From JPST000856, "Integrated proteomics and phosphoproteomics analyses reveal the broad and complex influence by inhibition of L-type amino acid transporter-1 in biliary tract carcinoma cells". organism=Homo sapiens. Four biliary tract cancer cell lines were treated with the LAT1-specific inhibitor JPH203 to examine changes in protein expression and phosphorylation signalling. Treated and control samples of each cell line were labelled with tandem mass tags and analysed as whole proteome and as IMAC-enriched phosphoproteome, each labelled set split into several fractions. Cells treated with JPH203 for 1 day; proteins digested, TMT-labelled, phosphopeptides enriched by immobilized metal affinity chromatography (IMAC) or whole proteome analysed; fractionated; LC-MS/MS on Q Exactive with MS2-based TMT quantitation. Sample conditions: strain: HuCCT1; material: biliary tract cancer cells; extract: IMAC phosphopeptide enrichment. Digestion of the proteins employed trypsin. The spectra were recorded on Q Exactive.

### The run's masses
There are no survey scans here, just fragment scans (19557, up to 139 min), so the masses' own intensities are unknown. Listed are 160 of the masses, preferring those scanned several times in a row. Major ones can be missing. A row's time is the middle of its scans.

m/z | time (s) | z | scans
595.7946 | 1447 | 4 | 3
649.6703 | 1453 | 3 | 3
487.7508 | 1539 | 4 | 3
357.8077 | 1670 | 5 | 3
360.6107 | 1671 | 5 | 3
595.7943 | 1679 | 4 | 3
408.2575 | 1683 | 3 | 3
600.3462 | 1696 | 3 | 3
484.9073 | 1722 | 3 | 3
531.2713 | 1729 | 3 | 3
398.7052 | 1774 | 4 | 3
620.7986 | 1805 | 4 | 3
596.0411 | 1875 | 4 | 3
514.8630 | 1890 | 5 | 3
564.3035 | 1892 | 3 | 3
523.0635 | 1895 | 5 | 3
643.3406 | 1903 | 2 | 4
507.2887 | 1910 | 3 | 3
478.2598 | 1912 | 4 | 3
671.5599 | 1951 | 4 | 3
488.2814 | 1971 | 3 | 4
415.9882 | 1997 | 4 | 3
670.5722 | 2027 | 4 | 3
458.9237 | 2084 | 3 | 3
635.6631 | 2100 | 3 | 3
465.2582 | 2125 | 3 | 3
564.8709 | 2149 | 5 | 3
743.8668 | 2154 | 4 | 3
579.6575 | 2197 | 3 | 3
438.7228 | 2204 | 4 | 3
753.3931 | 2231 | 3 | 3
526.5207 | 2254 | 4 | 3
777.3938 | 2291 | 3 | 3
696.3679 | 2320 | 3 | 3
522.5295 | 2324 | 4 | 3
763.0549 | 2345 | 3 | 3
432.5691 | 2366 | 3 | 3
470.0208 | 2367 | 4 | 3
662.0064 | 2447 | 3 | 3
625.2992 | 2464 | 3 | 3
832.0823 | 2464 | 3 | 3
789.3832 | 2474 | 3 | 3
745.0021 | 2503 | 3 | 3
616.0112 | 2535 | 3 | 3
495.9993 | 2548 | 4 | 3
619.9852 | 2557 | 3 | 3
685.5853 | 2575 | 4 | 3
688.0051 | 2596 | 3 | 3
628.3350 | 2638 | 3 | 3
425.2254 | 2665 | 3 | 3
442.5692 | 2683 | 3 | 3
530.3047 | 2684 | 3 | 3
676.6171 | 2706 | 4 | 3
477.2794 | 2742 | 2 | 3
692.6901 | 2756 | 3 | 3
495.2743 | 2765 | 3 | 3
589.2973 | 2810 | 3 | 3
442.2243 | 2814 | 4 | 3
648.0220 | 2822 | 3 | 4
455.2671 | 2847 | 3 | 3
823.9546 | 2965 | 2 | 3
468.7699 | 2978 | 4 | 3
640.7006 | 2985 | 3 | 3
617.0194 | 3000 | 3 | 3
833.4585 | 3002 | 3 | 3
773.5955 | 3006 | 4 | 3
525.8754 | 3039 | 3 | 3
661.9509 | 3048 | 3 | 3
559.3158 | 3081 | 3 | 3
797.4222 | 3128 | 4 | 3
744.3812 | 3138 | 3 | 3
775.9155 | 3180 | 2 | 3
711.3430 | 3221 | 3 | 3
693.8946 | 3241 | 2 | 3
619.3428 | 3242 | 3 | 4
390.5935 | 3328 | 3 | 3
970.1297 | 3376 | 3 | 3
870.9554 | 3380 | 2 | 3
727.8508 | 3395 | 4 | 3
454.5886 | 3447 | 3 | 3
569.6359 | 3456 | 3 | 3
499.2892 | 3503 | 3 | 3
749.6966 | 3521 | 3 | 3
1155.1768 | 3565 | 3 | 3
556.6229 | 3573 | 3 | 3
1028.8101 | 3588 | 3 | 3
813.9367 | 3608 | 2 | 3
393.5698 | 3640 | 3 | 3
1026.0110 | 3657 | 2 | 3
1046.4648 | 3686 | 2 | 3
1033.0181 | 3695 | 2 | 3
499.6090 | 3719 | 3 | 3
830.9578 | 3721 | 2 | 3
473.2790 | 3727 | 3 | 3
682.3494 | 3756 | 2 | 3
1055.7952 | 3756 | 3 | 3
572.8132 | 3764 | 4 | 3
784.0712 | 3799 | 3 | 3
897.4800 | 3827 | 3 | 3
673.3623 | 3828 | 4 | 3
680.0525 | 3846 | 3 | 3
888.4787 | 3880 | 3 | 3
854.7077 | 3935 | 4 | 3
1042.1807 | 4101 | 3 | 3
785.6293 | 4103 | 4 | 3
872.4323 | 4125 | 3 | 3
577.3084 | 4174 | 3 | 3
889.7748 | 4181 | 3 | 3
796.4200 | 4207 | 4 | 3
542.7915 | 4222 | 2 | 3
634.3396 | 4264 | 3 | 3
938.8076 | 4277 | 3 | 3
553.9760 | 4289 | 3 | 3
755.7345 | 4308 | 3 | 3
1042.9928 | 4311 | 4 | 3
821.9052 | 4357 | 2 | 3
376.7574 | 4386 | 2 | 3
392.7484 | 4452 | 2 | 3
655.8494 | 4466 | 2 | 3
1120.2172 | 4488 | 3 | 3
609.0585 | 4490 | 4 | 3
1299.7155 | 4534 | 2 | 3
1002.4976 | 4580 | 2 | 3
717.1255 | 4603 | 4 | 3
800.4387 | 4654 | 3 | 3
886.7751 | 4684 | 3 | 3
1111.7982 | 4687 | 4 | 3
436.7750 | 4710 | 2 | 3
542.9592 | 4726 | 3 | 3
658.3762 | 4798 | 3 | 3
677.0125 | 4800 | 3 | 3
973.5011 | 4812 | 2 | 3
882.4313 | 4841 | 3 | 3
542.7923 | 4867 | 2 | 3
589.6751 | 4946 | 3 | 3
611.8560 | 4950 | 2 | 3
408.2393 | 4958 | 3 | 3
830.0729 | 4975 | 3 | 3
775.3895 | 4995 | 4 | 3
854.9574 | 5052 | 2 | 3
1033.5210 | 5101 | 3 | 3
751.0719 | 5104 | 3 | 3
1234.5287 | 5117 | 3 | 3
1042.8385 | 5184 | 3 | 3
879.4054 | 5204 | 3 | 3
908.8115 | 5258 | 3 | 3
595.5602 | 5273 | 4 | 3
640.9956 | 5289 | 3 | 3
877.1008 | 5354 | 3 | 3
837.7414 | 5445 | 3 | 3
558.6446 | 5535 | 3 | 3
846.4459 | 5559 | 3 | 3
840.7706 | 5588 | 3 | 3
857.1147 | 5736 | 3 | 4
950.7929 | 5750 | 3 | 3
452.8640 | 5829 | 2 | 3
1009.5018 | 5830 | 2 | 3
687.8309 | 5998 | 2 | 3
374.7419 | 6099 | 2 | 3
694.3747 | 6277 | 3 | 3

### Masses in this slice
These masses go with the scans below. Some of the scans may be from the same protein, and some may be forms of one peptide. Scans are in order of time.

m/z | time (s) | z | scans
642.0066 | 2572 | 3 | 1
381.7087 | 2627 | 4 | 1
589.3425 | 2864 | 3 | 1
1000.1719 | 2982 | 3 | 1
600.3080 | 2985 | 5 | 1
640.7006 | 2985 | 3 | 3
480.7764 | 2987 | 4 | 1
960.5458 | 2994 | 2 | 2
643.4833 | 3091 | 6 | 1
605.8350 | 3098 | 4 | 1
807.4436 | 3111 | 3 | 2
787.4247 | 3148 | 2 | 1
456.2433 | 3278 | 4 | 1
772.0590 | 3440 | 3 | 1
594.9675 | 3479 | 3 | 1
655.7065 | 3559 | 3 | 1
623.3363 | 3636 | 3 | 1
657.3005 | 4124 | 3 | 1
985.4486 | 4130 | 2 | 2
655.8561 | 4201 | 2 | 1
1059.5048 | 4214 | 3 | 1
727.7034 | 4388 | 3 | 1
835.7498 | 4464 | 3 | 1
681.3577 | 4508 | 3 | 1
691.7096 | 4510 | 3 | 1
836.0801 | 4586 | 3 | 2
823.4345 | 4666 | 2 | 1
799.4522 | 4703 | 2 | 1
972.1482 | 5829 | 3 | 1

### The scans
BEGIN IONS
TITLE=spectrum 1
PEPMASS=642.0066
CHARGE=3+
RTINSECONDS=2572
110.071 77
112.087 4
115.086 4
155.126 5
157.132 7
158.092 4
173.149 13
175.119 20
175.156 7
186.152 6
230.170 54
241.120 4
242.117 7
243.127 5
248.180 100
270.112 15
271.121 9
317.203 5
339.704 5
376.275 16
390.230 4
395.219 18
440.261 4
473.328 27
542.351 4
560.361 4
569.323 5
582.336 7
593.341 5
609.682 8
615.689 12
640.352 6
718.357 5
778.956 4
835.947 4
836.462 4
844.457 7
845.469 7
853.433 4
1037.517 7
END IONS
Peak labels: -
ID: unassigned

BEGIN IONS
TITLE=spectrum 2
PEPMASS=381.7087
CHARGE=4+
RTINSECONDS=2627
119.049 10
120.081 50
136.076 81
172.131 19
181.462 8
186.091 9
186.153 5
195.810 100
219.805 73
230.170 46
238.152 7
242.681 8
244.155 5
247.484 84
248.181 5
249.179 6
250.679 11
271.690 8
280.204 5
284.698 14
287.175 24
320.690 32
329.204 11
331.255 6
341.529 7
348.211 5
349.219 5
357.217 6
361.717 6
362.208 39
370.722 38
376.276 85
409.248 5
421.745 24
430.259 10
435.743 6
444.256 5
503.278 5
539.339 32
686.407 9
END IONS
Peak labels: {"120.081": "immonium F", "136.076": "immonium Y", "181.462": "b(2) 3+", "219.805": "b(3) 3+", "230.170": "tag ion", "271.690": "b(2) 2+", "320.690": "b(3)-NH3 2+", "329.204": "b(3) 2+", "357.217": "parent-H3PO4 4+", "370.722": "b(4)-H3PO4 2+", "376.276": "y(1)", "444.256": "b(5)-H3PO4 2+", "539.339": "y(2)", "686.407": "y(3)"}
ID: [TMT6plex]-RRDT[Phospho]FYK[TMT6plex] (probable, 85%)
Source protein: MICOS complex subunit MIC25 (CHCHD6, Q9BRQ6)

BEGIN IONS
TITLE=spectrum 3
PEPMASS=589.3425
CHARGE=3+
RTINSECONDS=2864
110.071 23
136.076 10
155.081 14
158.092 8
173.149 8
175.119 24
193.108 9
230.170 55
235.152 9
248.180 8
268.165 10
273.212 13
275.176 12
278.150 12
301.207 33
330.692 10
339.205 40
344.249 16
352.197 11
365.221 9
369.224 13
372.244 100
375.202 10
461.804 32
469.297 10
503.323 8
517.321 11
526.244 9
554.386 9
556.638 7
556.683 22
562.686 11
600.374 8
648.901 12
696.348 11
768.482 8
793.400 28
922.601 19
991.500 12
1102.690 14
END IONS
Peak labels: {"158.092": "y(1)-NH3", "175.119": "y(1)", "230.170": "tag ion", "273.212": "a(1)", "301.207": "b(1)", "344.249": "a(2)", "352.197": "y(3)-NH3", "369.224": "y(3)", "372.244": "b(2)", "461.804": "y(6) 2+", "469.297": "b(3)", "503.323": "y(7)-H3PO4 2+", "554.386": "int PVK[TMT6plex]", "556.683": "parent-H3PO4 3+", "600.374": "y(9)-H3PO4 2+", "648.901": "y(10)-H3PO4 2+", "922.601": "y(6)", "1102.690": "y(8)-H3PO4"}
ID: [TMT6plex]-AAPPPT[Phospho]PVK[TMT6plex]PPR (confident, 99%)
Source protein: Caveolae-associated protein 3 (CAVIN3, Q969G5)

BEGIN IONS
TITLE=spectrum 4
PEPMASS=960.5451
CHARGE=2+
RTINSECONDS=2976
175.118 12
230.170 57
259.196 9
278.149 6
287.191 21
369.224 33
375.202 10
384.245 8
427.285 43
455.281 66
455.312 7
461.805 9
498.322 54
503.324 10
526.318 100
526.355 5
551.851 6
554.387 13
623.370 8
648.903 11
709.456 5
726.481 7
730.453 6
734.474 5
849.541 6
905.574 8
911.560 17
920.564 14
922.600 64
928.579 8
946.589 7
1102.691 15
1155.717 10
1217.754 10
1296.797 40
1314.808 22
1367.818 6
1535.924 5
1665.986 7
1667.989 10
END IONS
Against scan 3, this peptide measures about 154.07 Da heavier. The peaks in common include that scan's y(1), y(3) and y(6). Moved by the same mass: that scan's b(1) to 455.281 (b(3) here), b(2) to 526.318 (b(4) here), b(3) to 623.370 (b(5) here).
Peak labels: {"175.118": "y(1)", "230.170": "tag ion", "259.196": "a(1)", "287.191": "b(1)", "369.224": "y(3)", "384.245": "b(2)", "427.285": "a(3)", "455.281": "b(3)", "498.322": "a(4)", "503.324": "y(7)-H3PO4 2+", "526.318": "b(4)", "551.851": "y(8)-H3PO4 2+", "554.387": "int PVK[TMT6plex]", "623.370": "b(5)", "648.903": "y(10)-H3PO4 2+", "709.456": "y(4)-NH3", "726.481": "y(4)", "905.574": "y(6)-NH3", "911.560": "parent-H3PO4 2+", "922.600": "y(6)", "1102.691": "y(8)-H3PO4", "1296.797": "y(10)-H3PO4", "1535.924": "y(13)-H3PO4"}
ID: [TMT6plex]-GPAAPPPT[Phospho]PVK[TMT6plex]PPR (confident, 99%)
Source protein: Caveolae-associated protein 3 (CAVIN3, Q969G5)

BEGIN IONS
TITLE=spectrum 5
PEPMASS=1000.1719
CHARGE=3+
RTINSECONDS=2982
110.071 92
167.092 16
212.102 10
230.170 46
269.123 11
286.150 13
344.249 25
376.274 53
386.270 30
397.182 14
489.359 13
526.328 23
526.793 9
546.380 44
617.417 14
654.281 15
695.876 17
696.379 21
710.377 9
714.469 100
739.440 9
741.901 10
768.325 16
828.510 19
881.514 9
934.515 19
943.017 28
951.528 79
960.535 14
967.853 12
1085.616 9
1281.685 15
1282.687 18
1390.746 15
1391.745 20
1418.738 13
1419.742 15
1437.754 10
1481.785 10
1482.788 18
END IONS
Peak labels: {"110.071": "immonium H", "212.102": "int NP", "230.170": "tag ion", "269.123": "int PGGG", "376.274": "y(1)", "386.270": "b(1)", "397.182": "int PGGGQ", "489.359": "y(2)", "526.328": "b(3)-H3PO4", "526.793": "b(11)-H3PO4 2+", "546.380": "y(3)", "617.417": "y(4)", "714.469": "y(5)", "739.440": "b(6)-H3PO4", "828.510": "y(6)", "881.514": "b(8)-H3PO4", "1085.616": "y(9)", "1281.685": "b(14)-H3PO4", "1282.687": "b(14)-H3PO4 isotope", "1418.738": "b(15)-H3PO4", "1419.742": "b(15)-H3PO4 isotope", "1481.785": "y(14)", "1482.788": "y(14) isotope"}
ID: [TMT6plex]-RAS[Phospho]AAAAAGGGATGHPGGGQGAENPAGLK[TMT6plex] via the M+1 peak (confident, 99%)
Source protein: Sperm-associated antigen 1 (SPAG1, Q07617)

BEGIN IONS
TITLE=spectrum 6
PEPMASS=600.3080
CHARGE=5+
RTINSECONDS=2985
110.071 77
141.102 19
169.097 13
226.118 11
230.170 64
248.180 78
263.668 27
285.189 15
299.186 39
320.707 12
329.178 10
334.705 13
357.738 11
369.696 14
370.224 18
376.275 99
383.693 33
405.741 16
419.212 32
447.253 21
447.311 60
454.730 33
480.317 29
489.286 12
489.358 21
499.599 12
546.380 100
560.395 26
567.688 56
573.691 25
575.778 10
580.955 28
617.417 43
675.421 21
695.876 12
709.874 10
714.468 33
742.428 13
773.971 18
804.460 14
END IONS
Peak labels: {"110.071": "immonium H", "141.102": "int PA-CO", "169.097": "int PA", "226.118": "int PAG", "230.170": "tag ion", "263.668": "b(3)-H3PO4 2+", "299.186": "b(4)-H3PO4 2+", "334.705": "b(5)-H3PO4 2+", "357.738": "y(5) 2+", "370.224": "b(6)-H3PO4 2+", "376.275": "y(1)", "383.693": "b(5) 2+", "405.741": "b(7)-H3PO4 2+", "419.212": "b(6) 2+", "454.730": "b(7) 2+", "489.358": "y(2)", "546.380": "y(3)", "575.778": "b(11) 2+", "617.417": "y(4)", "709.874": "b(15)-H3PO4 2+", "714.468": "y(5)"}
ID: [TMT6plex]-RAS[Phospho]AAAAAGGGATGHPGGGQGAENPAGLK[TMT6plex] (probable, 90%)
Source protein: Sperm-associated antigen 1 (SPAG1, Q07617)

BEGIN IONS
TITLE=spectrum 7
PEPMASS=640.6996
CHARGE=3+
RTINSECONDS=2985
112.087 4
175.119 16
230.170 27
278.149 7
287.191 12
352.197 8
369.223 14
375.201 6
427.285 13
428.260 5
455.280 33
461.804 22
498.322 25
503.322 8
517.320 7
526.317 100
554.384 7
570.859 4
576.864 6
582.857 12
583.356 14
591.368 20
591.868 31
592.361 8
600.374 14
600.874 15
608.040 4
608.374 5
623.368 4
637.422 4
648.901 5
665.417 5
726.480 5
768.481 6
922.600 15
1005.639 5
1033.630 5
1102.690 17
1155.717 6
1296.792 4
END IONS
The same neutral mass as scan 4, at another charge and at about the same time. Recurring here: scan 4's b(1), b(3), b(4), b(5), y(1), y(3), y(4) and y(6).
Peak labels: {"112.087": "immonium R-NH3", "175.119": "y(1)", "230.170": "tag ion", "287.191": "b(1)", "352.197": "y(3)-NH3", "369.223": "y(3)", "427.285": "a(3)", "455.280": "b(3)", "461.804": "y(6) 2+", "498.322": "a(4)", "503.322": "y(7)-H3PO4 2+", "526.317": "b(4)", "554.384": "int PVK[TMT6plex]", "600.374": "y(9)-H3PO4 2+", "600.874": "y(9)-H3PO4 2+ isotope", "608.040": "parent-H3PO4 3+", "608.374": "parent-H3PO4 3+ isotope", "623.368": "b(5)", "648.901": "y(10)-H3PO4 2+", "726.480": "y(4)", "922.600": "y(6)", "1005.639": "y(7)-H3PO4", "1102.690": "y(8)-H3PO4", "1296.792": "y(10)-H3PO4"}
ID: [TMT6plex]-GPAAPPPT[Phospho]PVK[TMT6plex]PPR (confident, 99%)
Source protein: Caveolae-associated protein 3 (CAVIN3, Q969G5)

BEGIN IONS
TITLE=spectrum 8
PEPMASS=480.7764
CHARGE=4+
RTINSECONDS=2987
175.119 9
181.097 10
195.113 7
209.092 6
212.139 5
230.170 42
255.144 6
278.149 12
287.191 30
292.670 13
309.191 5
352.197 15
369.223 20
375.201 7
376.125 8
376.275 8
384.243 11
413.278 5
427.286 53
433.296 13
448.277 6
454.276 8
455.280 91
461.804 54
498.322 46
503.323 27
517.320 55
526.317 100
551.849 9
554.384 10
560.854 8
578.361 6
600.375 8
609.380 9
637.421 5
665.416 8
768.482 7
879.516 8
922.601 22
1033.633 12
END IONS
The same neutral mass as scan 7, at another charge and at about the same time. Shared peaks include that scan's b(1), b(3), b(4), y(1), y(3), y(6) and y(6) 2+.
Peak labels: {"175.119": "y(1)", "195.113": "int PP", "230.170": "tag ion", "255.144": "y(2)-NH3", "287.191": "b(1)", "352.197": "y(3)-NH3", "369.223": "y(3)", "376.125": "int PPT[Phospho]", "384.243": "b(2)", "413.278": "y(5) 2+", "427.286": "a(3)", "455.280": "b(3)", "461.804": "y(6) 2+", "498.322": "a(4)", "503.323": "y(7)-H3PO4 2+", "526.317": "b(4)", "551.849": "y(8)-H3PO4 2+", "554.384": "int PVK[TMT6plex]", "600.375": "y(9)-H3PO4 2+", "922.601": "y(6)"}
ID: [TMT6plex]-GPAAPPPT[Phospho]PVK[TMT6plex]PPR (confident, 99%)
Source protein: Caveolae-associated protein 3 (CAVIN3, Q969G5)

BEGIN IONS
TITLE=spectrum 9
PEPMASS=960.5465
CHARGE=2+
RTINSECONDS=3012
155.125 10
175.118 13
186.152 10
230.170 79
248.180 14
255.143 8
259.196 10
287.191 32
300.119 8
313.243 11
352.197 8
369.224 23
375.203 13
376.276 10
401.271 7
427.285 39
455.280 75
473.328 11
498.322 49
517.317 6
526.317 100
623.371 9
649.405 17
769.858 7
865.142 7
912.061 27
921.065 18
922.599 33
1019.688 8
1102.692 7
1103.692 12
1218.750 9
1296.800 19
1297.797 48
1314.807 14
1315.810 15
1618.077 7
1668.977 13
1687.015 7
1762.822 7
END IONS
The same neutral mass as scan 7, at another charge and at about the same time. The peaks in common include scan 7's b(1), b(3), b(4), b(5), y(1), y(3) and y(6).
Peak labels: {"175.118": "y(1)", "230.170": "tag ion", "255.143": "y(2)-NH3", "259.196": "a(1)", "287.191": "b(1)", "352.197": "y(3)-NH3", "369.224": "y(3)", "427.285": "a(3)", "455.280": "b(3)", "498.322": "a(4)", "526.317": "b(4)", "623.371": "b(5)", "922.599": "y(6)", "1102.692": "y(8)-H3PO4", "1296.800": "y(10)-H3PO4"}
ID: [TMT6plex]-GPAAPPPT[Phospho]PVK[TMT6plex]PPR (confident, 99%)
Source protein: Caveolae-associated protein 3 (CAVIN3, Q969G5)

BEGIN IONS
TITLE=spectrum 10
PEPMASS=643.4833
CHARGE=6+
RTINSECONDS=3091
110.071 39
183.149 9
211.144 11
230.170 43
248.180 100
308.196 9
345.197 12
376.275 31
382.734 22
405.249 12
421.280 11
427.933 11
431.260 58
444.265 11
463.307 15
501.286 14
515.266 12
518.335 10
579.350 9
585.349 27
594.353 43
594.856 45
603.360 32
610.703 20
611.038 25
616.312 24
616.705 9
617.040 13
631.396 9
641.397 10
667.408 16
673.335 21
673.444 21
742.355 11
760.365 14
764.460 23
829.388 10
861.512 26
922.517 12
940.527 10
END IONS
Peak labels: {"110.071": "immonium H", "183.149": "int PL-CO", "211.144": "int PL", "230.170": "tag ion", "308.196": "int PPL", "345.197": "b(1)", "376.275": "y(1)", "382.734": "y(5) 2+", "405.249": "int PPPL", "421.280": "int PPLL", "427.933": "y(10) 3+", "431.260": "y(6) 2+", "444.265": "b(2)", "501.286": "b(3)", "518.335": "int PPPLL", "616.312": "b(4)", "641.397": "y(10) 2+", "667.408": "y(4)", "673.335": "b(5)", "742.355": "b(6)-H2O", "760.365": "b(6)", "764.460": "y(5)", "829.388": "b(7)-H2O", "861.512": "y(6)"}
ID: [TMT6plex]-DVGDGSSTSSAGSGGS[Phospho]PDHHHHVPPPLLPPGPHK[TMT6plex] (unlikely, 25%); or [TMT6plex]-DVGDGSS[Phospho]TSSAGSGGSPDHHHHVPPPLLPPGPHK[TMT6plex] (unlikely, 20%); or [TMT6plex]-DVGDGSSTS[Phospho]SAGSGGSPDHHHHVPPPLLPPGPHK[TMT6plex] (unlikely, 15%); or [TMT6plex]-DVGDGSST[Phospho]SSAGSGGSPDHHHHVPPPLLPPGPHK[TMT6plex] (unlikely, 10%)
Source protein: Coiled-coil domain-containing protein 85C (CCDC85C, A6NKD9), if the peptide is right

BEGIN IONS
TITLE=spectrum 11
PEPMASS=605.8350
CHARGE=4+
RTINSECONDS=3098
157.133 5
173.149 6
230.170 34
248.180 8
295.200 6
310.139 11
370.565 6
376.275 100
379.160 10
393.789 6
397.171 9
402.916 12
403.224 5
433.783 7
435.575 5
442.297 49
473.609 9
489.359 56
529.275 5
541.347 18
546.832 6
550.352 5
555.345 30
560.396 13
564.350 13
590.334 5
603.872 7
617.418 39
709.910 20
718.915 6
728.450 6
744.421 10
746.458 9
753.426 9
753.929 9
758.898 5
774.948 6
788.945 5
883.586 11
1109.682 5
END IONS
Peak labels: {"230.170": "tag ion", "310.139": "int PPD", "376.275": "y(1)", "397.171": "int PPDS", "403.224": "b(6) 3+", "435.575": "b(7) 3+", "442.297": "b(4)-H3PO4 2+", "489.359": "y(2)", "555.345": "b(6)-H3PO4 2+", "560.396": "y(3)", "603.872": "b(7)-H3PO4 2+", "617.418": "y(4)", "709.910": "b(9)-H3PO4 2+", "728.450": "y(5)-H2O", "746.458": "y(5)", "753.426": "b(10)-H3PO4 2+", "753.929": "b(10)-H3PO4 2+ isotope", "758.898": "b(9) 2+", "788.945": "b(11)-H3PO4 2+", "883.586": "b(4)-H3PO4", "1109.682": "b(6)-H3PO4"}
ID: [TMT6plex]-RK[TMT6plex]AS[Phospho]PEPPDSAEGALK[TMT6plex] (confident, 99%)
Source protein: Probable E3 ubiquitin-protein ligase IRF2BPL (IRF2BPL, Q9H1B7)

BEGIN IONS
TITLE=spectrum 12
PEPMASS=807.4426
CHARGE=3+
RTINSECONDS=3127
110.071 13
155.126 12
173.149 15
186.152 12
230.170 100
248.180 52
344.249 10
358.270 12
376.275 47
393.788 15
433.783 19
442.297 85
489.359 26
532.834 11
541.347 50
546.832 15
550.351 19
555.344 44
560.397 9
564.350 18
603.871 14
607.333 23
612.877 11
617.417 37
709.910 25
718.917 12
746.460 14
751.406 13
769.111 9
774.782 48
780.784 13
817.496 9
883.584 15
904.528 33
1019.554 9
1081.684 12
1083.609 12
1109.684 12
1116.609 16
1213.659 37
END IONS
The same neutral mass as scan 11, in a different charge state and at about the same time. The peaks in common include scan 11's y(1), y(2), y(3), y(4) and y(5).
Peak labels: {"230.170": "tag ion", "376.275": "y(1)", "442.297": "b(4)-H3PO4 2+", "489.359": "y(2)", "555.344": "b(6)-H3PO4 2+", "560.397": "y(3)", "603.871": "b(7)-H3PO4 2+", "607.333": "y(10) 2+", "617.417": "y(4)", "709.910": "b(9)-H3PO4 2+", "746.460": "y(5)", "774.782": "parent-H3PO4 3+", "817.496": "y(6)", "883.584": "b(4)-H3PO4", "904.528": "y(7)", "1019.554": "y(8)", "1109.684": "b(6)-H3PO4", "1116.609": "y(9)", "1213.659": "y(10)"}
ID: [TMT6plex]-RK[TMT6plex]AS[Phospho]PEPPDSAEGALK[TMT6plex] (confident, 99%)
Source protein: Probable E3 ubiquitin-protein ligase IRF2BPL (IRF2BPL, Q9H1B7)

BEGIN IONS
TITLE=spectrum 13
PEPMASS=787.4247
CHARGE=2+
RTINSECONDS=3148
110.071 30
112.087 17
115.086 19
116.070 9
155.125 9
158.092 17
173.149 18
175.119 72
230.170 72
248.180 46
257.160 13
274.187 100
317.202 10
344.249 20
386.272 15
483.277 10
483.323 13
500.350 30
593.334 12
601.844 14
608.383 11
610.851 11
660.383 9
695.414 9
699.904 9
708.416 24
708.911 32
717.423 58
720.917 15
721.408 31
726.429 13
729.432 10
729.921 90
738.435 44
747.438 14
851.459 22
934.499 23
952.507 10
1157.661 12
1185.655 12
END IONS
Peak labels: {"112.087": "immonium R-NH3", "158.092": "y(1)-NH3", "175.119": "y(1)", "230.170": "tag ion", "257.160": "y(2)-NH3", "274.187": "y(2)", "386.272": "b(1)", "601.844": "b(8)-H3PO4 2+", "738.435": "parent-H3PO4 2+", "851.459": "y(7)", "934.499": "y(8)-H3PO4"}
ID: [TMT6plex]-RRT[Phospho]FSLTEVR (likely, 80%); or [TMT6plex]-RRTFS[Phospho]LTEVR (unlikely, 10%); or [TMT6plex]-RRTFSLT[Phospho]EVR (unlikely, 10%)
Source protein: Chromosome-associated kinesin KIF4A (KIF4A, O95239)

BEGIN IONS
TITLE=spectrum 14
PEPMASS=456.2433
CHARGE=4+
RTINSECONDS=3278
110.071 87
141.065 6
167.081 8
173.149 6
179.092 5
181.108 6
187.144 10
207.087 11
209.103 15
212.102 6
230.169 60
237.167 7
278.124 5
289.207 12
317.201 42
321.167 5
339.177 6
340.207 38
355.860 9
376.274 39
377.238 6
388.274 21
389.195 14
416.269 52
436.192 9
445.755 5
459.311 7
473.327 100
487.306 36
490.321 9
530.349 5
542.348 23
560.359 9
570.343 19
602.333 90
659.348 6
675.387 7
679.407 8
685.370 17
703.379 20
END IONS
Peak labels: {"110.071": "immonium H", "181.108": "int AH-CO", "209.103": "int AH", "230.169": "tag ion", "237.167": "y(2) 2+", "289.207": "a(1)", "317.201": "b(1)", "340.207": "y(4)-H3PO4 2+", "376.274": "y(1)", "388.274": "a(2)", "389.195": "y(4) 2+", "416.269": "b(2)", "459.311": "a(3)", "473.327": "y(2)", "487.306": "b(3)", "542.348": "y(3)-H3PO4", "602.333": "b(4)", "675.387": "a(5)", "679.407": "y(4)-H3PO4", "685.370": "b(5)-H2O", "703.379": "b(5)"}
ID: [TMT6plex]-SVADTLGTAHS[Phospho]PK[TMT6plex] (confident, 99%)
Source protein: Probable E3 ubiquitin-protein ligase IRF2BPL (IRF2BPL, Q9H1B7)

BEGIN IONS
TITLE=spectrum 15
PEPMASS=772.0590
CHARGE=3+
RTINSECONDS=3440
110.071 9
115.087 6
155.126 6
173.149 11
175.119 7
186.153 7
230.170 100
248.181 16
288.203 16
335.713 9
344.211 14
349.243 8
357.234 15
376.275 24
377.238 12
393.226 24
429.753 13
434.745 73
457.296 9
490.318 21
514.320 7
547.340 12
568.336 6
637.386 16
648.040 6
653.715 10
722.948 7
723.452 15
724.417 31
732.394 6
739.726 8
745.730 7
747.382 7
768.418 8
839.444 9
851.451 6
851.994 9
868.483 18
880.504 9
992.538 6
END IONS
Peak labels: {"230.170": "tag ion", "335.713": "b(4) 2+", "344.211": "b(1)", "376.275": "y(1)", "393.226": "b(5) 2+", "434.745": "b(6)-H3PO4 2+", "457.296": "b(2)", "490.318": "y(2)", "514.320": "b(3)", "637.386": "y(3)", "724.417": "y(4)", "768.418": "b(5)-NH3", "868.483": "b(6)-H3PO4", "992.538": "y(7)"}
ID: [TMT6plex]-NIGRDT[Phospho]PTSAGPNSFNK[TMT6plex] (confident, 99%)
Source protein: PEST proteolytic signal-containing nuclear protein (PCNP, Q8WW12)

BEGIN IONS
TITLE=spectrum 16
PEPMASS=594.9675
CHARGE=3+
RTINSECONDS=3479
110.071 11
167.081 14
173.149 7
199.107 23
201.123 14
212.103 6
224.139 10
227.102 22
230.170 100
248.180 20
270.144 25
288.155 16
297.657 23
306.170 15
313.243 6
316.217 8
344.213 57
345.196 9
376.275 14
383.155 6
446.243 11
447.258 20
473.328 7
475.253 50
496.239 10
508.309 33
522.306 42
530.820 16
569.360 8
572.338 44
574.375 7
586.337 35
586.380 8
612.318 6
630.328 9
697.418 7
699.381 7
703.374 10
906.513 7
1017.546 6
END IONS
Peak labels: {"201.123": "y(2)-H3PO4", "230.170": "tag ion", "288.155": "y(3)-H3PO4", "316.217": "a(1)", "344.213": "b(1)", "447.258": "a(2)", "475.253": "b(2)", "522.306": "b(5) 2+", "569.360": "int PNK[TMT6plex]", "586.337": "b(6) 2+", "697.418": "int PNK[TMT6plex]Q", "699.381": "b(8) 2+"}
ID: [TMT6plex]-NMPNK[TMT6plex]QPESS[Phospho]L (likely, 80%); or [TMT6plex]-NMPNK[TMT6plex]QPES[Phospho]SL (unlikely, 20%)
Source protein: Proton-coupled zinc antiporter SLC30A1 (SLC30A1, Q9Y6M5)

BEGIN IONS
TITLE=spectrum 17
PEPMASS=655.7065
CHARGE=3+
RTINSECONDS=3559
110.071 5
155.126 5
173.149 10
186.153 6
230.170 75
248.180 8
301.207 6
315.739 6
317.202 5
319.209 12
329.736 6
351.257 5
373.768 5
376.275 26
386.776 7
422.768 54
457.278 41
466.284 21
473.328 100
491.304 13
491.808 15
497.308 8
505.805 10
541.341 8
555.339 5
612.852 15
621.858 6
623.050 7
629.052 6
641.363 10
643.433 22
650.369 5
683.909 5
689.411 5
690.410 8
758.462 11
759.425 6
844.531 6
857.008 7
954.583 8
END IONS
Peak labels: -
ID: no peptide assigned

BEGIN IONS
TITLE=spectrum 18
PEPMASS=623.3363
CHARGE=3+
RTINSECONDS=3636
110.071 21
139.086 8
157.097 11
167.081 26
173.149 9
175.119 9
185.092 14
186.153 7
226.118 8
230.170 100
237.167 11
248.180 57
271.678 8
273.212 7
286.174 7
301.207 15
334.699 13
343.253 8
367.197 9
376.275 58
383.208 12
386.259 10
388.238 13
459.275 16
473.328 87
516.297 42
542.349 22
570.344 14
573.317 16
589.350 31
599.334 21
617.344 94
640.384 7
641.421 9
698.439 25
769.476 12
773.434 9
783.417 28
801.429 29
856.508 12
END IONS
Peak labels: {"157.097": "int GV", "167.081": "int PS-H2O", "185.092": "int PS", "230.170": "tag ion", "237.167": "y(2) 2+", "271.678": "y(3)-H3PO4 2+", "273.212": "a(1)", "301.207": "b(1)", "376.275": "y(1)", "388.238": "b(2)", "459.275": "b(3)", "473.328": "y(2)", "516.297": "b(4)", "542.349": "y(3)-H3PO4", "589.350": "a(5)", "599.334": "b(5)-H2O", "617.344": "b(5)", "641.421": "y(4)-H3PO4", "698.439": "y(5)-H3PO4", "769.476": "y(6)-H3PO4", "773.434": "a(7)", "783.417": "b(7)-H2O", "801.429": "b(7)", "856.508": "y(7)-H3PO4"}
ID: [TMT6plex]-ASAGTPSLSAGVS[Phospho]PK[TMT6plex] (confident, 99%)
Source protein: Histone-lysine N-methyltransferase, H3 lysine-79 specific (DOT1L, Q8TEK3)

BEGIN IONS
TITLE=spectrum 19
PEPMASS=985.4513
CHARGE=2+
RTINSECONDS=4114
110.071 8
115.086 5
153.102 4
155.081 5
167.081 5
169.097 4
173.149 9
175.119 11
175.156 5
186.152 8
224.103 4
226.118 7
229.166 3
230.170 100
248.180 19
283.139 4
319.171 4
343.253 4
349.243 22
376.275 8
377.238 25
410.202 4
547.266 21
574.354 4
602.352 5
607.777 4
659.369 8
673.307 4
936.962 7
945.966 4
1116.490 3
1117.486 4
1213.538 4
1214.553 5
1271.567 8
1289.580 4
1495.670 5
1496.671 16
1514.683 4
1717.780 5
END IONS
Peak labels: {"175.119": "y(1)", "230.170": "tag ion", "283.139": "int PQG", "319.171": "y(3)", "349.243": "a(1)", "377.238": "b(1)", "410.202": "int PPSQ", "547.266": "y(5)", "574.354": "a(3)", "602.352": "b(3)", "659.369": "b(4)", "673.307": "y(7)-H3PO4", "1116.490": "y(11)-H3PO4", "1117.486": "y(11)-H3PO4 isotope", "1213.538": "y(12)-H3PO4", "1495.670": "y(15)-H3PO4"}
ID: [TMT6plex]-FPQGPPSQMGS[Phospho]PMGSR (probable, 95%)
Source protein: Paraspeckle component 1 (PSPC1, Q8WXF1)

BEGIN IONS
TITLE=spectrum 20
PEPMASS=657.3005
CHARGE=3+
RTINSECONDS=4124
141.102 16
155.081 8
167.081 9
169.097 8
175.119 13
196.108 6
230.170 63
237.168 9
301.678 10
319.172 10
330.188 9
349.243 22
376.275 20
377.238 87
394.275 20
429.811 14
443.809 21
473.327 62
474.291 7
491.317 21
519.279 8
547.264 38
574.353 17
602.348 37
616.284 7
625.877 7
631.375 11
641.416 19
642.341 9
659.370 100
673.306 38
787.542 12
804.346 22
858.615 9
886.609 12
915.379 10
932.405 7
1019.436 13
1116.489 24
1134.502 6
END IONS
Same neutral mass as scan 19, in a different charge state and at about the same time. The peaks in common include scan 19's b(1), b(3), b(4), y(1), y(3) and y(5).
Peak labels: {"155.081": "int GP", "175.119": "y(1)", "230.170": "tag ion", "319.172": "y(3)", "349.243": "a(1)", "377.238": "b(1)", "474.291": "b(2)", "547.264": "y(5)", "574.353": "a(3)", "602.348": "b(3)", "616.284": "y(6)-H3PO4", "631.375": "a(4)", "642.341": "b(4)-NH3", "659.370": "b(4)", "673.306": "y(7)-H3PO4", "804.346": "y(8)-H3PO4", "932.405": "y(9)-H3PO4", "1019.436": "y(10)-H3PO4", "1116.489": "y(11)-H3PO4"}
ID: [TMT6plex]-FPQGPPSQMGS[Phospho]PMGSR (confident, 99%)
Source protein: Paraspeckle component 1 (PSPC1, Q8WXF1)

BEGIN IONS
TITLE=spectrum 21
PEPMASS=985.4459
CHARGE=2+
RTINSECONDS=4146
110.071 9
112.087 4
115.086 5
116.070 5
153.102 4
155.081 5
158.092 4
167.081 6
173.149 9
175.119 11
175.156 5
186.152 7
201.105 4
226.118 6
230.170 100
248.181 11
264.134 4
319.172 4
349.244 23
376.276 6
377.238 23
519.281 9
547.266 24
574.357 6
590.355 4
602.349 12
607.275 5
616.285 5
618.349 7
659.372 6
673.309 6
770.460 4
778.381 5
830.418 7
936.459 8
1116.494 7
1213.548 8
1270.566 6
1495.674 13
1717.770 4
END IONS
Same neutral mass as scan 20, in a different charge state and at about the same time. Shared peaks include that scan's b(1), b(3), b(4), y(1), y(3) and y(5).
Peak labels: {"112.087": "immonium R-NH3", "155.081": "int GP", "158.092": "y(1)-NH3", "175.119": "y(1)", "226.118": "int PQ", "230.170": "tag ion", "319.172": "y(3)", "349.244": "a(1)", "377.238": "b(1)", "547.266": "y(5)", "574.357": "a(3)", "602.349": "b(3)", "607.275": "y(12)-H3PO4 2+", "616.285": "y(6)-H3PO4", "659.372": "b(4)", "673.309": "y(7)-H3PO4", "936.459": "parent-H3PO4 2+", "1116.494": "y(11)-H3PO4", "1213.548": "y(12)-H3PO4", "1270.566": "y(13)-H3PO4", "1495.674": "y(15)-H3PO4"}
ID: [TMT6plex]-FPQGPPSQMGS[Phospho]PMGSR (confident, 99%)
Source protein: Paraspeckle component 1 (PSPC1, Q8WXF1)

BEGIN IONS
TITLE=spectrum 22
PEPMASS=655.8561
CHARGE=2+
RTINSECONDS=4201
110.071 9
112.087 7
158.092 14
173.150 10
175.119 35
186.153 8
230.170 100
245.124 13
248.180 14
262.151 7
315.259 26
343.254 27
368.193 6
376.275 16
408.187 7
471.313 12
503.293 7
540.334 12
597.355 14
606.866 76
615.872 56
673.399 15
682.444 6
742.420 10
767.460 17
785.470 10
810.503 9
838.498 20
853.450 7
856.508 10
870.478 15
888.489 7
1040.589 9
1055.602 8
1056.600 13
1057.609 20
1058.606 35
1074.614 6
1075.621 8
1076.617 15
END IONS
Peak labels: {"112.087": "immonium R-NH3", "158.092": "y(1)-NH3", "175.119": "y(1)", "230.170": "tag ion", "245.124": "y(2)-NH3", "262.151": "y(2)", "315.259": "a(1)", "343.254": "b(1)", "471.313": "b(2)", "503.293": "y(5)", "540.334": "b(3)-H3PO4", "597.355": "b(4)-H3PO4", "606.866": "parent-H3PO4 2+", "673.399": "y(7)", "742.420": "y(8)-H3PO4", "767.460": "b(6)-H3PO4", "838.498": "b(7)-H3PO4", "870.478": "y(9)-H3PO4"}
ID: [TMT6plex]-IQS[Phospho]GLGALSR (confident, 99%)
Source protein: Caveolae-associated protein 3 (CAVIN3, Q969G5)

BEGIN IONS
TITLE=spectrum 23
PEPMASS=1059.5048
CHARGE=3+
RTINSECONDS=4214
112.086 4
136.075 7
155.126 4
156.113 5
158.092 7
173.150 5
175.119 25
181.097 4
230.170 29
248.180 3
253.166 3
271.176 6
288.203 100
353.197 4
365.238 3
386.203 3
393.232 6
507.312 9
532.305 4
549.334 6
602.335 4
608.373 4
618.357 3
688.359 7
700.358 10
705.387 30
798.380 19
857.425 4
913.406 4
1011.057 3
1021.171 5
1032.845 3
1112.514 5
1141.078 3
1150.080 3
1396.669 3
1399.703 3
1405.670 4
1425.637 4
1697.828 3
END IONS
Peak labels: {"112.086": "immonium R-NH3", "136.075": "immonium Y", "158.092": "y(1)-NH3", "175.119": "y(1)", "230.170": "tag ion", "271.176": "y(2)-NH3", "288.203": "y(2)", "353.197": "b(4)-H3PO4 2+", "365.238": "a(1)", "386.203": "y(3)-NH3", "393.232": "b(1)", "532.305": "b(2)-NH3", "549.334": "b(2)", "602.335": "int DK[TMT6plex]E", "608.373": "a(3)", "618.357": "b(3)-H2O", "700.358": "y(9) 2+", "705.387": "b(4)-H3PO4", "798.380": "y(6)", "913.406": "y(7)", "1141.078": "b(16)-H3PO4 2+", "1399.703": "y(9)"}
ID: [TMT6plex]-YRSS[Phospho]PTVYNSPTDK[TMT6plex]EDYMTDLR (likely, 70%); or [TMT6plex]-YRS[Phospho]SPTVYNSPTDK[TMT6plex]EDYMTDLR (unlikely, 20%)
Source protein: Transmembrane protein 209 (TMEM209, Q96SK2)

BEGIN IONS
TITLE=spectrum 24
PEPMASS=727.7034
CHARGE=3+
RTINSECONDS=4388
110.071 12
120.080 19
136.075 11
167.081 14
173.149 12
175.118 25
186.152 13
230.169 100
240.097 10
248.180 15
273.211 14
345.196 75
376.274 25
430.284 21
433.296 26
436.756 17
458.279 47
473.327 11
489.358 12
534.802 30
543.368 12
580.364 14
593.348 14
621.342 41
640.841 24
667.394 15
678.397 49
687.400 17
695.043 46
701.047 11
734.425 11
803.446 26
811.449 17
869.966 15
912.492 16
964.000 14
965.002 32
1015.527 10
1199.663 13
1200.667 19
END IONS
Peak labels: {"120.080": "immonium F", "136.075": "immonium Y", "230.169": "tag ion", "345.196": "b(1)", "376.274": "y(1)", "430.284": "a(2)", "433.296": "y(2)", "458.279": "b(2)", "534.802": "y(8) 2+", "580.364": "y(3)", "593.348": "a(3)", "621.342": "b(3)", "640.841": "y(10) 2+", "667.394": "y(4)", "695.043": "parent-H3PO4 3+", "734.425": "b(4)", "803.446": "b(5)-H3PO4", "811.449": "y(6)", "869.966": "y(14)-H3PO4 2+", "912.492": "y(7)", "1015.527": "b(7)-H3PO4"}
ID: [TMT6plex]-DIYLS[Phospho]PDRTGSSFGK[TMT6plex] (confident, 99%)
Source protein: U2 small nuclear ribonucleoprotein auxiliary factor 35 kDa subunit-related protein 2 (ZRSR2, Q15696)

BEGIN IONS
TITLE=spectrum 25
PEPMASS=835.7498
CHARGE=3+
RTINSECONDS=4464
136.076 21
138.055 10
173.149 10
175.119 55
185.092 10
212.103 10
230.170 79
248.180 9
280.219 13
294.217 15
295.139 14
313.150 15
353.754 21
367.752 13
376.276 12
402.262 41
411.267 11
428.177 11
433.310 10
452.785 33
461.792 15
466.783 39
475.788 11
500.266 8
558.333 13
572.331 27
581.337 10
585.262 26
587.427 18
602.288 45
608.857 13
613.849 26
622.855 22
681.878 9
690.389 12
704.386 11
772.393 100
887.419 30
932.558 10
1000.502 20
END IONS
Peak labels: {"136.076": "immonium Y", "175.119": "y(1)", "185.092": "int PS", "212.103": "int PN", "230.170": "tag ion", "294.217": "b(1) 2+", "295.139": "int PNT-H2O", "313.150": "int PNT", "367.752": "b(2) 2+", "402.262": "b(3)-H3PO4 2+", "428.177": "int PSQD", "466.783": "b(4)-H3PO4 2+", "572.331": "b(6)-H3PO4 2+", "585.262": "y(5)-NH3", "587.427": "b(1)", "602.288": "y(5)", "622.855": "b(7)-H3PO4 2+", "704.386": "b(8)-H3PO4 2+", "772.393": "y(7)", "887.419": "y(8)", "932.558": "b(4)-H3PO4", "1000.502": "y(9)"}
ID: [TMT6plex]-K[TMT6plex]FS[Phospho]EPNTYIDGLPSQDR (likely, 80%); or [TMT6plex]-K[TMT6plex]FSEPNT[Phospho]YIDGLPSQDR (unlikely, 15%)
Source protein: Actin filament-associated protein 1-like 2 (AFAP1L2, Q8N4X5)

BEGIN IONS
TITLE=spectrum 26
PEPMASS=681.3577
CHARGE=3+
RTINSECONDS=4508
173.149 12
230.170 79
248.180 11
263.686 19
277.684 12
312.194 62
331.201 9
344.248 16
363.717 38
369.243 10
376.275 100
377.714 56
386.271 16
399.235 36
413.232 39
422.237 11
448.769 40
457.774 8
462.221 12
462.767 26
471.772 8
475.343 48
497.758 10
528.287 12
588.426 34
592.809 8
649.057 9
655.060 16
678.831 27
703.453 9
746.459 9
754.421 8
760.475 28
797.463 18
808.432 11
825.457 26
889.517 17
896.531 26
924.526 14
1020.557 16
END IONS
Peak labels: {"230.170": "tag ion", "277.684": "b(3) 2+", "312.194": "b(4)-H3PO4 2+", "376.275": "y(1)", "377.714": "b(5)-H3PO4 2+", "386.271": "b(1)", "413.232": "b(6)-H3PO4 2+", "462.221": "b(6) 2+", "462.767": "b(7)-H3PO4 2+", "475.343": "y(2)", "528.287": "b(8)-H3PO4 2+", "588.426": "y(3)", "592.809": "b(9)-H3PO4 2+", "678.831": "b(11)-H3PO4 2+", "703.453": "y(4)", "754.421": "b(5)-H3PO4", "760.475": "y(5)", "825.457": "b(6)-H3PO4", "889.517": "y(6)", "924.526": "b(7)-H3PO4", "1020.557": "y(7)"}
ID: [TMT6plex]-RPAS[Phospho]MAVMEGDLVK[TMT6plex] (confident, 99%)
Source protein: Rho GTPase-activating protein 17 (ARHGAP17, Q68EM7)

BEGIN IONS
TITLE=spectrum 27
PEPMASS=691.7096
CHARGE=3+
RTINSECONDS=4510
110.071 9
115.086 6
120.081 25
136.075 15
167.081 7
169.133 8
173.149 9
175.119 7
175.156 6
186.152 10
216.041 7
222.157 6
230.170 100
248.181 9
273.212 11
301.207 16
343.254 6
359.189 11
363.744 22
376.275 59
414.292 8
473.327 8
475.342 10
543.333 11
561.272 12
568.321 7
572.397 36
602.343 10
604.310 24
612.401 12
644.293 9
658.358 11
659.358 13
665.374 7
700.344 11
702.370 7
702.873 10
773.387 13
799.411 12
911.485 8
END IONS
Peak labels: {"136.075": "immonium Y", "230.170": "tag ion", "359.189": "b(4) 2+", "376.275": "y(1)", "475.342": "y(2)", "561.272": "b(3)", "572.397": "y(3)", "604.310": "b(8) 2+", "700.344": "b(4)-NH3", "702.370": "b(10)-H3PO4 2+", "702.873": "b(10)-H3PO4 2+ isotope", "799.411": "b(5)-NH3"}
ID: [TMT6plex]-ESDRVYLDLT[Phospho]PVK[TMT6plex] (probable, 85%)
Source protein: Actin filament-associated protein 1-like 2 (AFAP1L2, Q8N4X5)

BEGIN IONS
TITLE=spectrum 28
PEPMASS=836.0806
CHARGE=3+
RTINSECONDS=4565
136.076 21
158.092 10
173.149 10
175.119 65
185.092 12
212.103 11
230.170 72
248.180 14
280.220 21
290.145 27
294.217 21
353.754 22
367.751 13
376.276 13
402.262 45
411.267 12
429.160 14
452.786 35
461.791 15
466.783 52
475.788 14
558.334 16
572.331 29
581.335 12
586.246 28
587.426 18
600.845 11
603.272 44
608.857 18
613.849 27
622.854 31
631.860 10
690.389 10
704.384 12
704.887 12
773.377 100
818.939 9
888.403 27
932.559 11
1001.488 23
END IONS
Peak labels: {"136.076": "immonium Y", "158.092": "y(1)-NH3", "175.119": "y(1)", "230.170": "tag ion", "290.145": "y(2)", "294.217": "b(1) 2+", "367.751": "b(2) 2+", "402.262": "b(3)-H3PO4 2+", "466.783": "b(4)-H3PO4 2+", "572.331": "b(6)-H3PO4 2+", "587.426": "b(1)", "622.854": "b(7)-H3PO4 2+", "704.384": "b(8)-H3PO4 2+", "704.887": "b(8)-H3PO4 2+ isotope", "932.559": "b(4)-H3PO4"}
ID: [TMT6plex]-K[TMT6plex]FS[Phospho]EPNTYIDGLPSQDR via the M+1 peak (possible, 40%); or [TMT6plex]-K[TMT6plex]FSEPNTY[Phospho]IDGLPSQDR via the M+1 peak (unlikely, 30%); or [TMT6plex]-K[TMT6plex]FSEPNT[Phospho]YIDGLPSQDR via the M+1 peak (unlikely, 10%)
Source protein: Actin filament-associated protein 1-like 2 (AFAP1L2, Q8N4X5), if the peptide is right

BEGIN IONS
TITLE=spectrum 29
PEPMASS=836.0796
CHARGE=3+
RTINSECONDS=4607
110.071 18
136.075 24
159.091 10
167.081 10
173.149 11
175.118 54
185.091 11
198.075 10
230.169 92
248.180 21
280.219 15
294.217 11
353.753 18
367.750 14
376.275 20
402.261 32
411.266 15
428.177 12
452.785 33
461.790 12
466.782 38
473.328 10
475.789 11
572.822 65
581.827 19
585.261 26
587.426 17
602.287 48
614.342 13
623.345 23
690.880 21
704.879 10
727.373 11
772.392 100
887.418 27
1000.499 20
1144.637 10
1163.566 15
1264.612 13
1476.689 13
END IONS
Peak labels: {"136.075": "immonium Y", "167.081": "int PS-H2O", "175.118": "y(1)", "185.091": "int PS", "230.169": "tag ion", "294.217": "b(1) 2+", "367.750": "b(2) 2+", "402.261": "b(3)-H2O 2+", "411.266": "b(3) 2+", "428.177": "int PSQD", "466.782": "b(4)-H2O 2+", "475.789": "b(4) 2+", "572.822": "b(6)-H2O 2+", "581.827": "b(6) 2+", "585.261": "y(5)-NH3", "587.426": "b(1)", "602.287": "y(5)", "623.345": "b(7)-H3PO4 2+", "704.879": "b(8)-H3PO4 2+", "772.392": "y(7)", "887.418": "y(8)", "1000.499": "y(9)", "1144.637": "b(6)-H2O", "1163.566": "y(10)"}
ID: [TMT6plex]-K[TMT6plex]FSEPN[Deamidated]T[Phospho]YIDGLPSQDR (probable, 90%)
Source protein: Actin filament-associated protein 1-like 2 (AFAP1L2, Q8N4X5)

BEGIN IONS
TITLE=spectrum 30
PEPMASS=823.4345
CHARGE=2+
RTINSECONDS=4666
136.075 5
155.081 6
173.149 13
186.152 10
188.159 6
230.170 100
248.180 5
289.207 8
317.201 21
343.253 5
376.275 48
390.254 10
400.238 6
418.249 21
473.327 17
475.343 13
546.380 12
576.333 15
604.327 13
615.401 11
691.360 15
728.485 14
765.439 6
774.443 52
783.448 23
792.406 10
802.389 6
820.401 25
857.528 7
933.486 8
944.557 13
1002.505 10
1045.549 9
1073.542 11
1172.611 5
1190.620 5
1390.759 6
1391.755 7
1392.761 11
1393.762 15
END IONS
Peak labels: {"230.170": "tag ion", "289.207": "a(1)", "317.201": "b(1)", "376.275": "y(1)", "390.254": "a(2)", "400.238": "b(2)-H2O", "418.249": "b(2)", "475.343": "y(2)", "546.380": "y(3)", "576.333": "a(3)", "604.327": "b(3)", "615.401": "y(4)-H2O", "728.485": "y(5)-H2O", "774.443": "parent-H3PO4 2+", "802.389": "b(5)-H3PO4", "857.528": "y(6)-H2O", "944.557": "y(7)-H3PO4", "1002.505": "b(7)-H3PO4", "1073.542": "b(8)-H3PO4", "1172.611": "b(9)-H3PO4"}
ID: [TMT6plex]-STWS[Phospho]Q[Deamidated]LSAVK[TMT6plex] (probable, 85%)
Source protein: Rho guanine nucleotide exchange factor 26 (ARHGEF26, Q96DR7)

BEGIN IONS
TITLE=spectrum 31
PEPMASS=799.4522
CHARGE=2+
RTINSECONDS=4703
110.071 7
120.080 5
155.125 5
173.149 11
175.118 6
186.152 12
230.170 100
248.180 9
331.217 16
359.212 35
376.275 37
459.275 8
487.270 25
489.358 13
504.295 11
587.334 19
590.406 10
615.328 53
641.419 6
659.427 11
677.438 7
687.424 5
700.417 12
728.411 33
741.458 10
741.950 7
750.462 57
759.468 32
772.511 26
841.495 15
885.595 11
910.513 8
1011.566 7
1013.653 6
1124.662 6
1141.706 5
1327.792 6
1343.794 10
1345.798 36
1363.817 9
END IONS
Peak labels: {"230.170": "tag ion", "331.217": "a(1)", "359.212": "b(1)", "376.275": "y(1)", "459.275": "a(2)", "487.270": "b(2)", "489.358": "y(2)", "587.334": "a(3)", "590.406": "y(3)", "615.328": "b(3)", "659.427": "y(4)-H3PO4", "700.417": "a(4)", "728.411": "b(4)", "750.462": "parent-H3PO4 2+", "772.511": "y(5)-H3PO4", "841.495": "b(5)", "885.595": "y(6)-H3PO4", "910.513": "b(6)-H3PO4", "1011.566": "b(7)-H3PO4", "1013.653": "y(7)-H3PO4", "1141.706": "y(8)-H3PO4"}
ID: [TMT6plex]-EQQLLS[Phospho]TLK[TMT6plex] (probable, 95%)
Source protein: Chromosome-associated kinesin KIF4A (KIF4A, O95239)

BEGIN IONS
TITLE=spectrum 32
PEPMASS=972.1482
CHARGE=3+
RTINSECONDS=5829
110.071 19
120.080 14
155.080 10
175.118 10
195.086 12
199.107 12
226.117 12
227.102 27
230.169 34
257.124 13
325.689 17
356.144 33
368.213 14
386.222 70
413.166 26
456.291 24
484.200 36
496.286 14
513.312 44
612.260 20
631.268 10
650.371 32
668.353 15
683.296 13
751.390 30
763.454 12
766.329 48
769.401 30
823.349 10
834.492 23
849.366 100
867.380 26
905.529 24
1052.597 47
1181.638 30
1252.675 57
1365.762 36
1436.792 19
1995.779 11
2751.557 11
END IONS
Peak labels: {"110.071": "immonium H", "120.080": "immonium F", "155.080": "int PG", "175.118": "y(1)", "195.086": "int HG", "199.107": "int TP", "226.117": "int GPA", "227.102": "int PE", "230.169": "tag ion", "257.124": "int GAQ", "325.689": "y(6) 2+", "356.144": "int PEE", "386.222": "b(2)-H3PO4", "413.166": "int PEEG", "456.291": "y(4)", "484.200": "b(2)", "496.286": "y(5)-NH3", "513.312": "y(5)", "612.260": "int PEEGAQ", "650.371": "y(6)", "668.353": "b(5)-H3PO4", "763.454": "y(7)", "766.329": "b(5)", "769.401": "b(6)-H3PO4", "834.492": "y(8)", "849.366": "b(6)-H2O", "867.380": "b(6)", "905.529": "y(9)", "1052.597": "y(10)", "1181.638": "y(11)", "1252.675": "y(12)", "1365.762": "y(13)", "1436.792": "y(14)"}
ID: [TMT6plex]-SS[Phospho]PGQTPEEGAQALAEFAALHGPALR (probable, 90%); or [TMT6plex]-S[Phospho]SPGQTPEEGAQALAEFAALHGPALR (unlikely, 5%)
Source protein: Tubulin--tyrosine ligase-like protein 12 (TTLL12, Q14166)

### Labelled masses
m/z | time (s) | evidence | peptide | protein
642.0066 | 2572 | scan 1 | no label | -
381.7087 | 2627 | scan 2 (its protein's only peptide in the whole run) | [TMT6plex]-RRDT[Phospho]FYK[TMT6plex] | CHCHD6 (rests on one peptide)
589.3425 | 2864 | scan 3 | [TMT6plex]-AAPPPT[Phospho]PVK[TMT6plex]PPR | CAVIN3
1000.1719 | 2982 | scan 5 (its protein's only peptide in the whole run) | [TMT6plex]-RAS[Phospho]AAAAAGGGATGHPGGGQGAENPAGLK[TMT6plex] via the M+1 peak | SPAG1 (rests on one peptide)
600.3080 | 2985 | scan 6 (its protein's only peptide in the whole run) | [TMT6plex]-RAS[Phospho]AAAAAGGGATGHPGGGQGAENPAGLK[TMT6plex] | SPAG1 (rests on one peptide)
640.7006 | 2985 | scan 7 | [TMT6plex]-GPAAPPPT[Phospho]PVK[TMT6plex]PPR | CAVIN3
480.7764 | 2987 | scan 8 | [TMT6plex]-GPAAPPPT[Phospho]PVK[TMT6plex]PPR | CAVIN3
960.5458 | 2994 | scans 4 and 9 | [TMT6plex]-GPAAPPPT[Phospho]PVK[TMT6plex]PPR | CAVIN3
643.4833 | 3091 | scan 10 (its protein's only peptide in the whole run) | [TMT6plex]-DVGDGSSTSSAGSGGS[Phospho]PDHHHHVPPPLLPPGPHK[TMT6plex] (only a guess) | CCDC85C, if the peptide is right (rests on one peptide)
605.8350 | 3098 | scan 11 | [TMT6plex]-RK[TMT6plex]AS[Phospho]PEPPDSAEGALK[TMT6plex] | IRF2BPL
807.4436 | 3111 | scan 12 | [TMT6plex]-RK[TMT6plex]AS[Phospho]PEPPDSAEGALK[TMT6plex] | IRF2BPL
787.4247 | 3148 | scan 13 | [TMT6plex]-RRT[Phospho]FSLTEVR (site uncertain) | KIF4A
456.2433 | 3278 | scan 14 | [TMT6plex]-SVADTLGTAHS[Phospho]PK[TMT6plex] | IRF2BPL
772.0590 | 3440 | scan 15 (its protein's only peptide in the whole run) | [TMT6plex]-NIGRDT[Phospho]PTSAGPNSFNK[TMT6plex] | PCNP (rests on one peptide)
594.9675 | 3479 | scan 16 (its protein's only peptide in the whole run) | [TMT6plex]-NMPNK[TMT6plex]QPESS[Phospho]L (site uncertain) | SLC30A1 (rests on one peptide)
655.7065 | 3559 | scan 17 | no label | -
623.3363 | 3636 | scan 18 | [TMT6plex]-ASAGTPSLSAGVS[Phospho]PK[TMT6plex] | DOT1L
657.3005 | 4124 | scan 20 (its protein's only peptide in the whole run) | [TMT6plex]-FPQGPPSQMGS[Phospho]PMGSR | PSPC1 (rests on one peptide)
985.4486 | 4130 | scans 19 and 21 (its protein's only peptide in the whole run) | [TMT6plex]-FPQGPPSQMGS[Phospho]PMGSR | PSPC1 (rests on one peptide)
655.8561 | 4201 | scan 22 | [TMT6plex]-IQS[Phospho]GLGALSR | CAVIN3
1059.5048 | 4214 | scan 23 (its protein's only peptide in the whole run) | [TMT6plex]-YRSS[Phospho]PTVYNSPTDK[TMT6plex]EDYMTDLR (site uncertain) | TMEM209 (rests on one peptide)
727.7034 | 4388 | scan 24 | [TMT6plex]-DIYLS[Phospho]PDRTGSSFGK[TMT6plex] | ZRSR2
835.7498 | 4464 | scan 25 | [TMT6plex]-K[TMT6plex]FS[Phospho]EPNTYIDGLPSQDR (site uncertain) | AFAP1L2
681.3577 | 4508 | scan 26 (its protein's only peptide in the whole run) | [TMT6plex]-RPAS[Phospho]MAVMEGDLVK[TMT6plex] | ARHGAP17 (rests on one peptide)
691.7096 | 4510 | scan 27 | [TMT6plex]-ESDRVYLDLT[Phospho]PVK[TMT6plex] | AFAP1L2
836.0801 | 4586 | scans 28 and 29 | [TMT6plex]-K[TMT6plex]FSEPN[Deamidated]T[Phospho]YIDGLPSQDR | AFAP1L2
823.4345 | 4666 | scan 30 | [TMT6plex]-STWS[Phospho]Q[Deamidated]LSAVK[TMT6plex] | ARHGEF26
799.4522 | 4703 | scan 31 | [TMT6plex]-EQQLLS[Phospho]TLK[TMT6plex] | KIF4A
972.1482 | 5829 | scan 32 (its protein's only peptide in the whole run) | [TMT6plex]-SS[Phospho]PGQTPEEGAQALAEFAALHGPALR (site uncertain) | TTLL12 (rests on one peptide)

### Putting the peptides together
- Scans 3, 4, 7, 8, 9 and 22: 3 peptides of Caveolae-associated protein 3 (CAVIN3, Q969G5). These scans cover residues 60-69 and 198-211 of its 261 residues.
- Scans 11, 12 and 14: 2 peptides of Probable E3 ubiquitin-protein ligase IRF2BPL (IRF2BPL, Q9H1B7). These scans cover residues 544-559 and 629-641 of its 796 residues.
- Scans 13 and 31: 2 peptides of Chromosome-associated kinesin KIF4A (KIF4A, O95239). These scans cover residues 797-806 and 956-964 of its 1232 residues.
- Scans 25, 27 and 29: 2 peptides of Actin filament-associated protein 1-like 2 (AFAP1L2, Q8N4X5). These scans cover residues 482-498 and 532-544 of its 818 residues. Scan 28 may belong here too.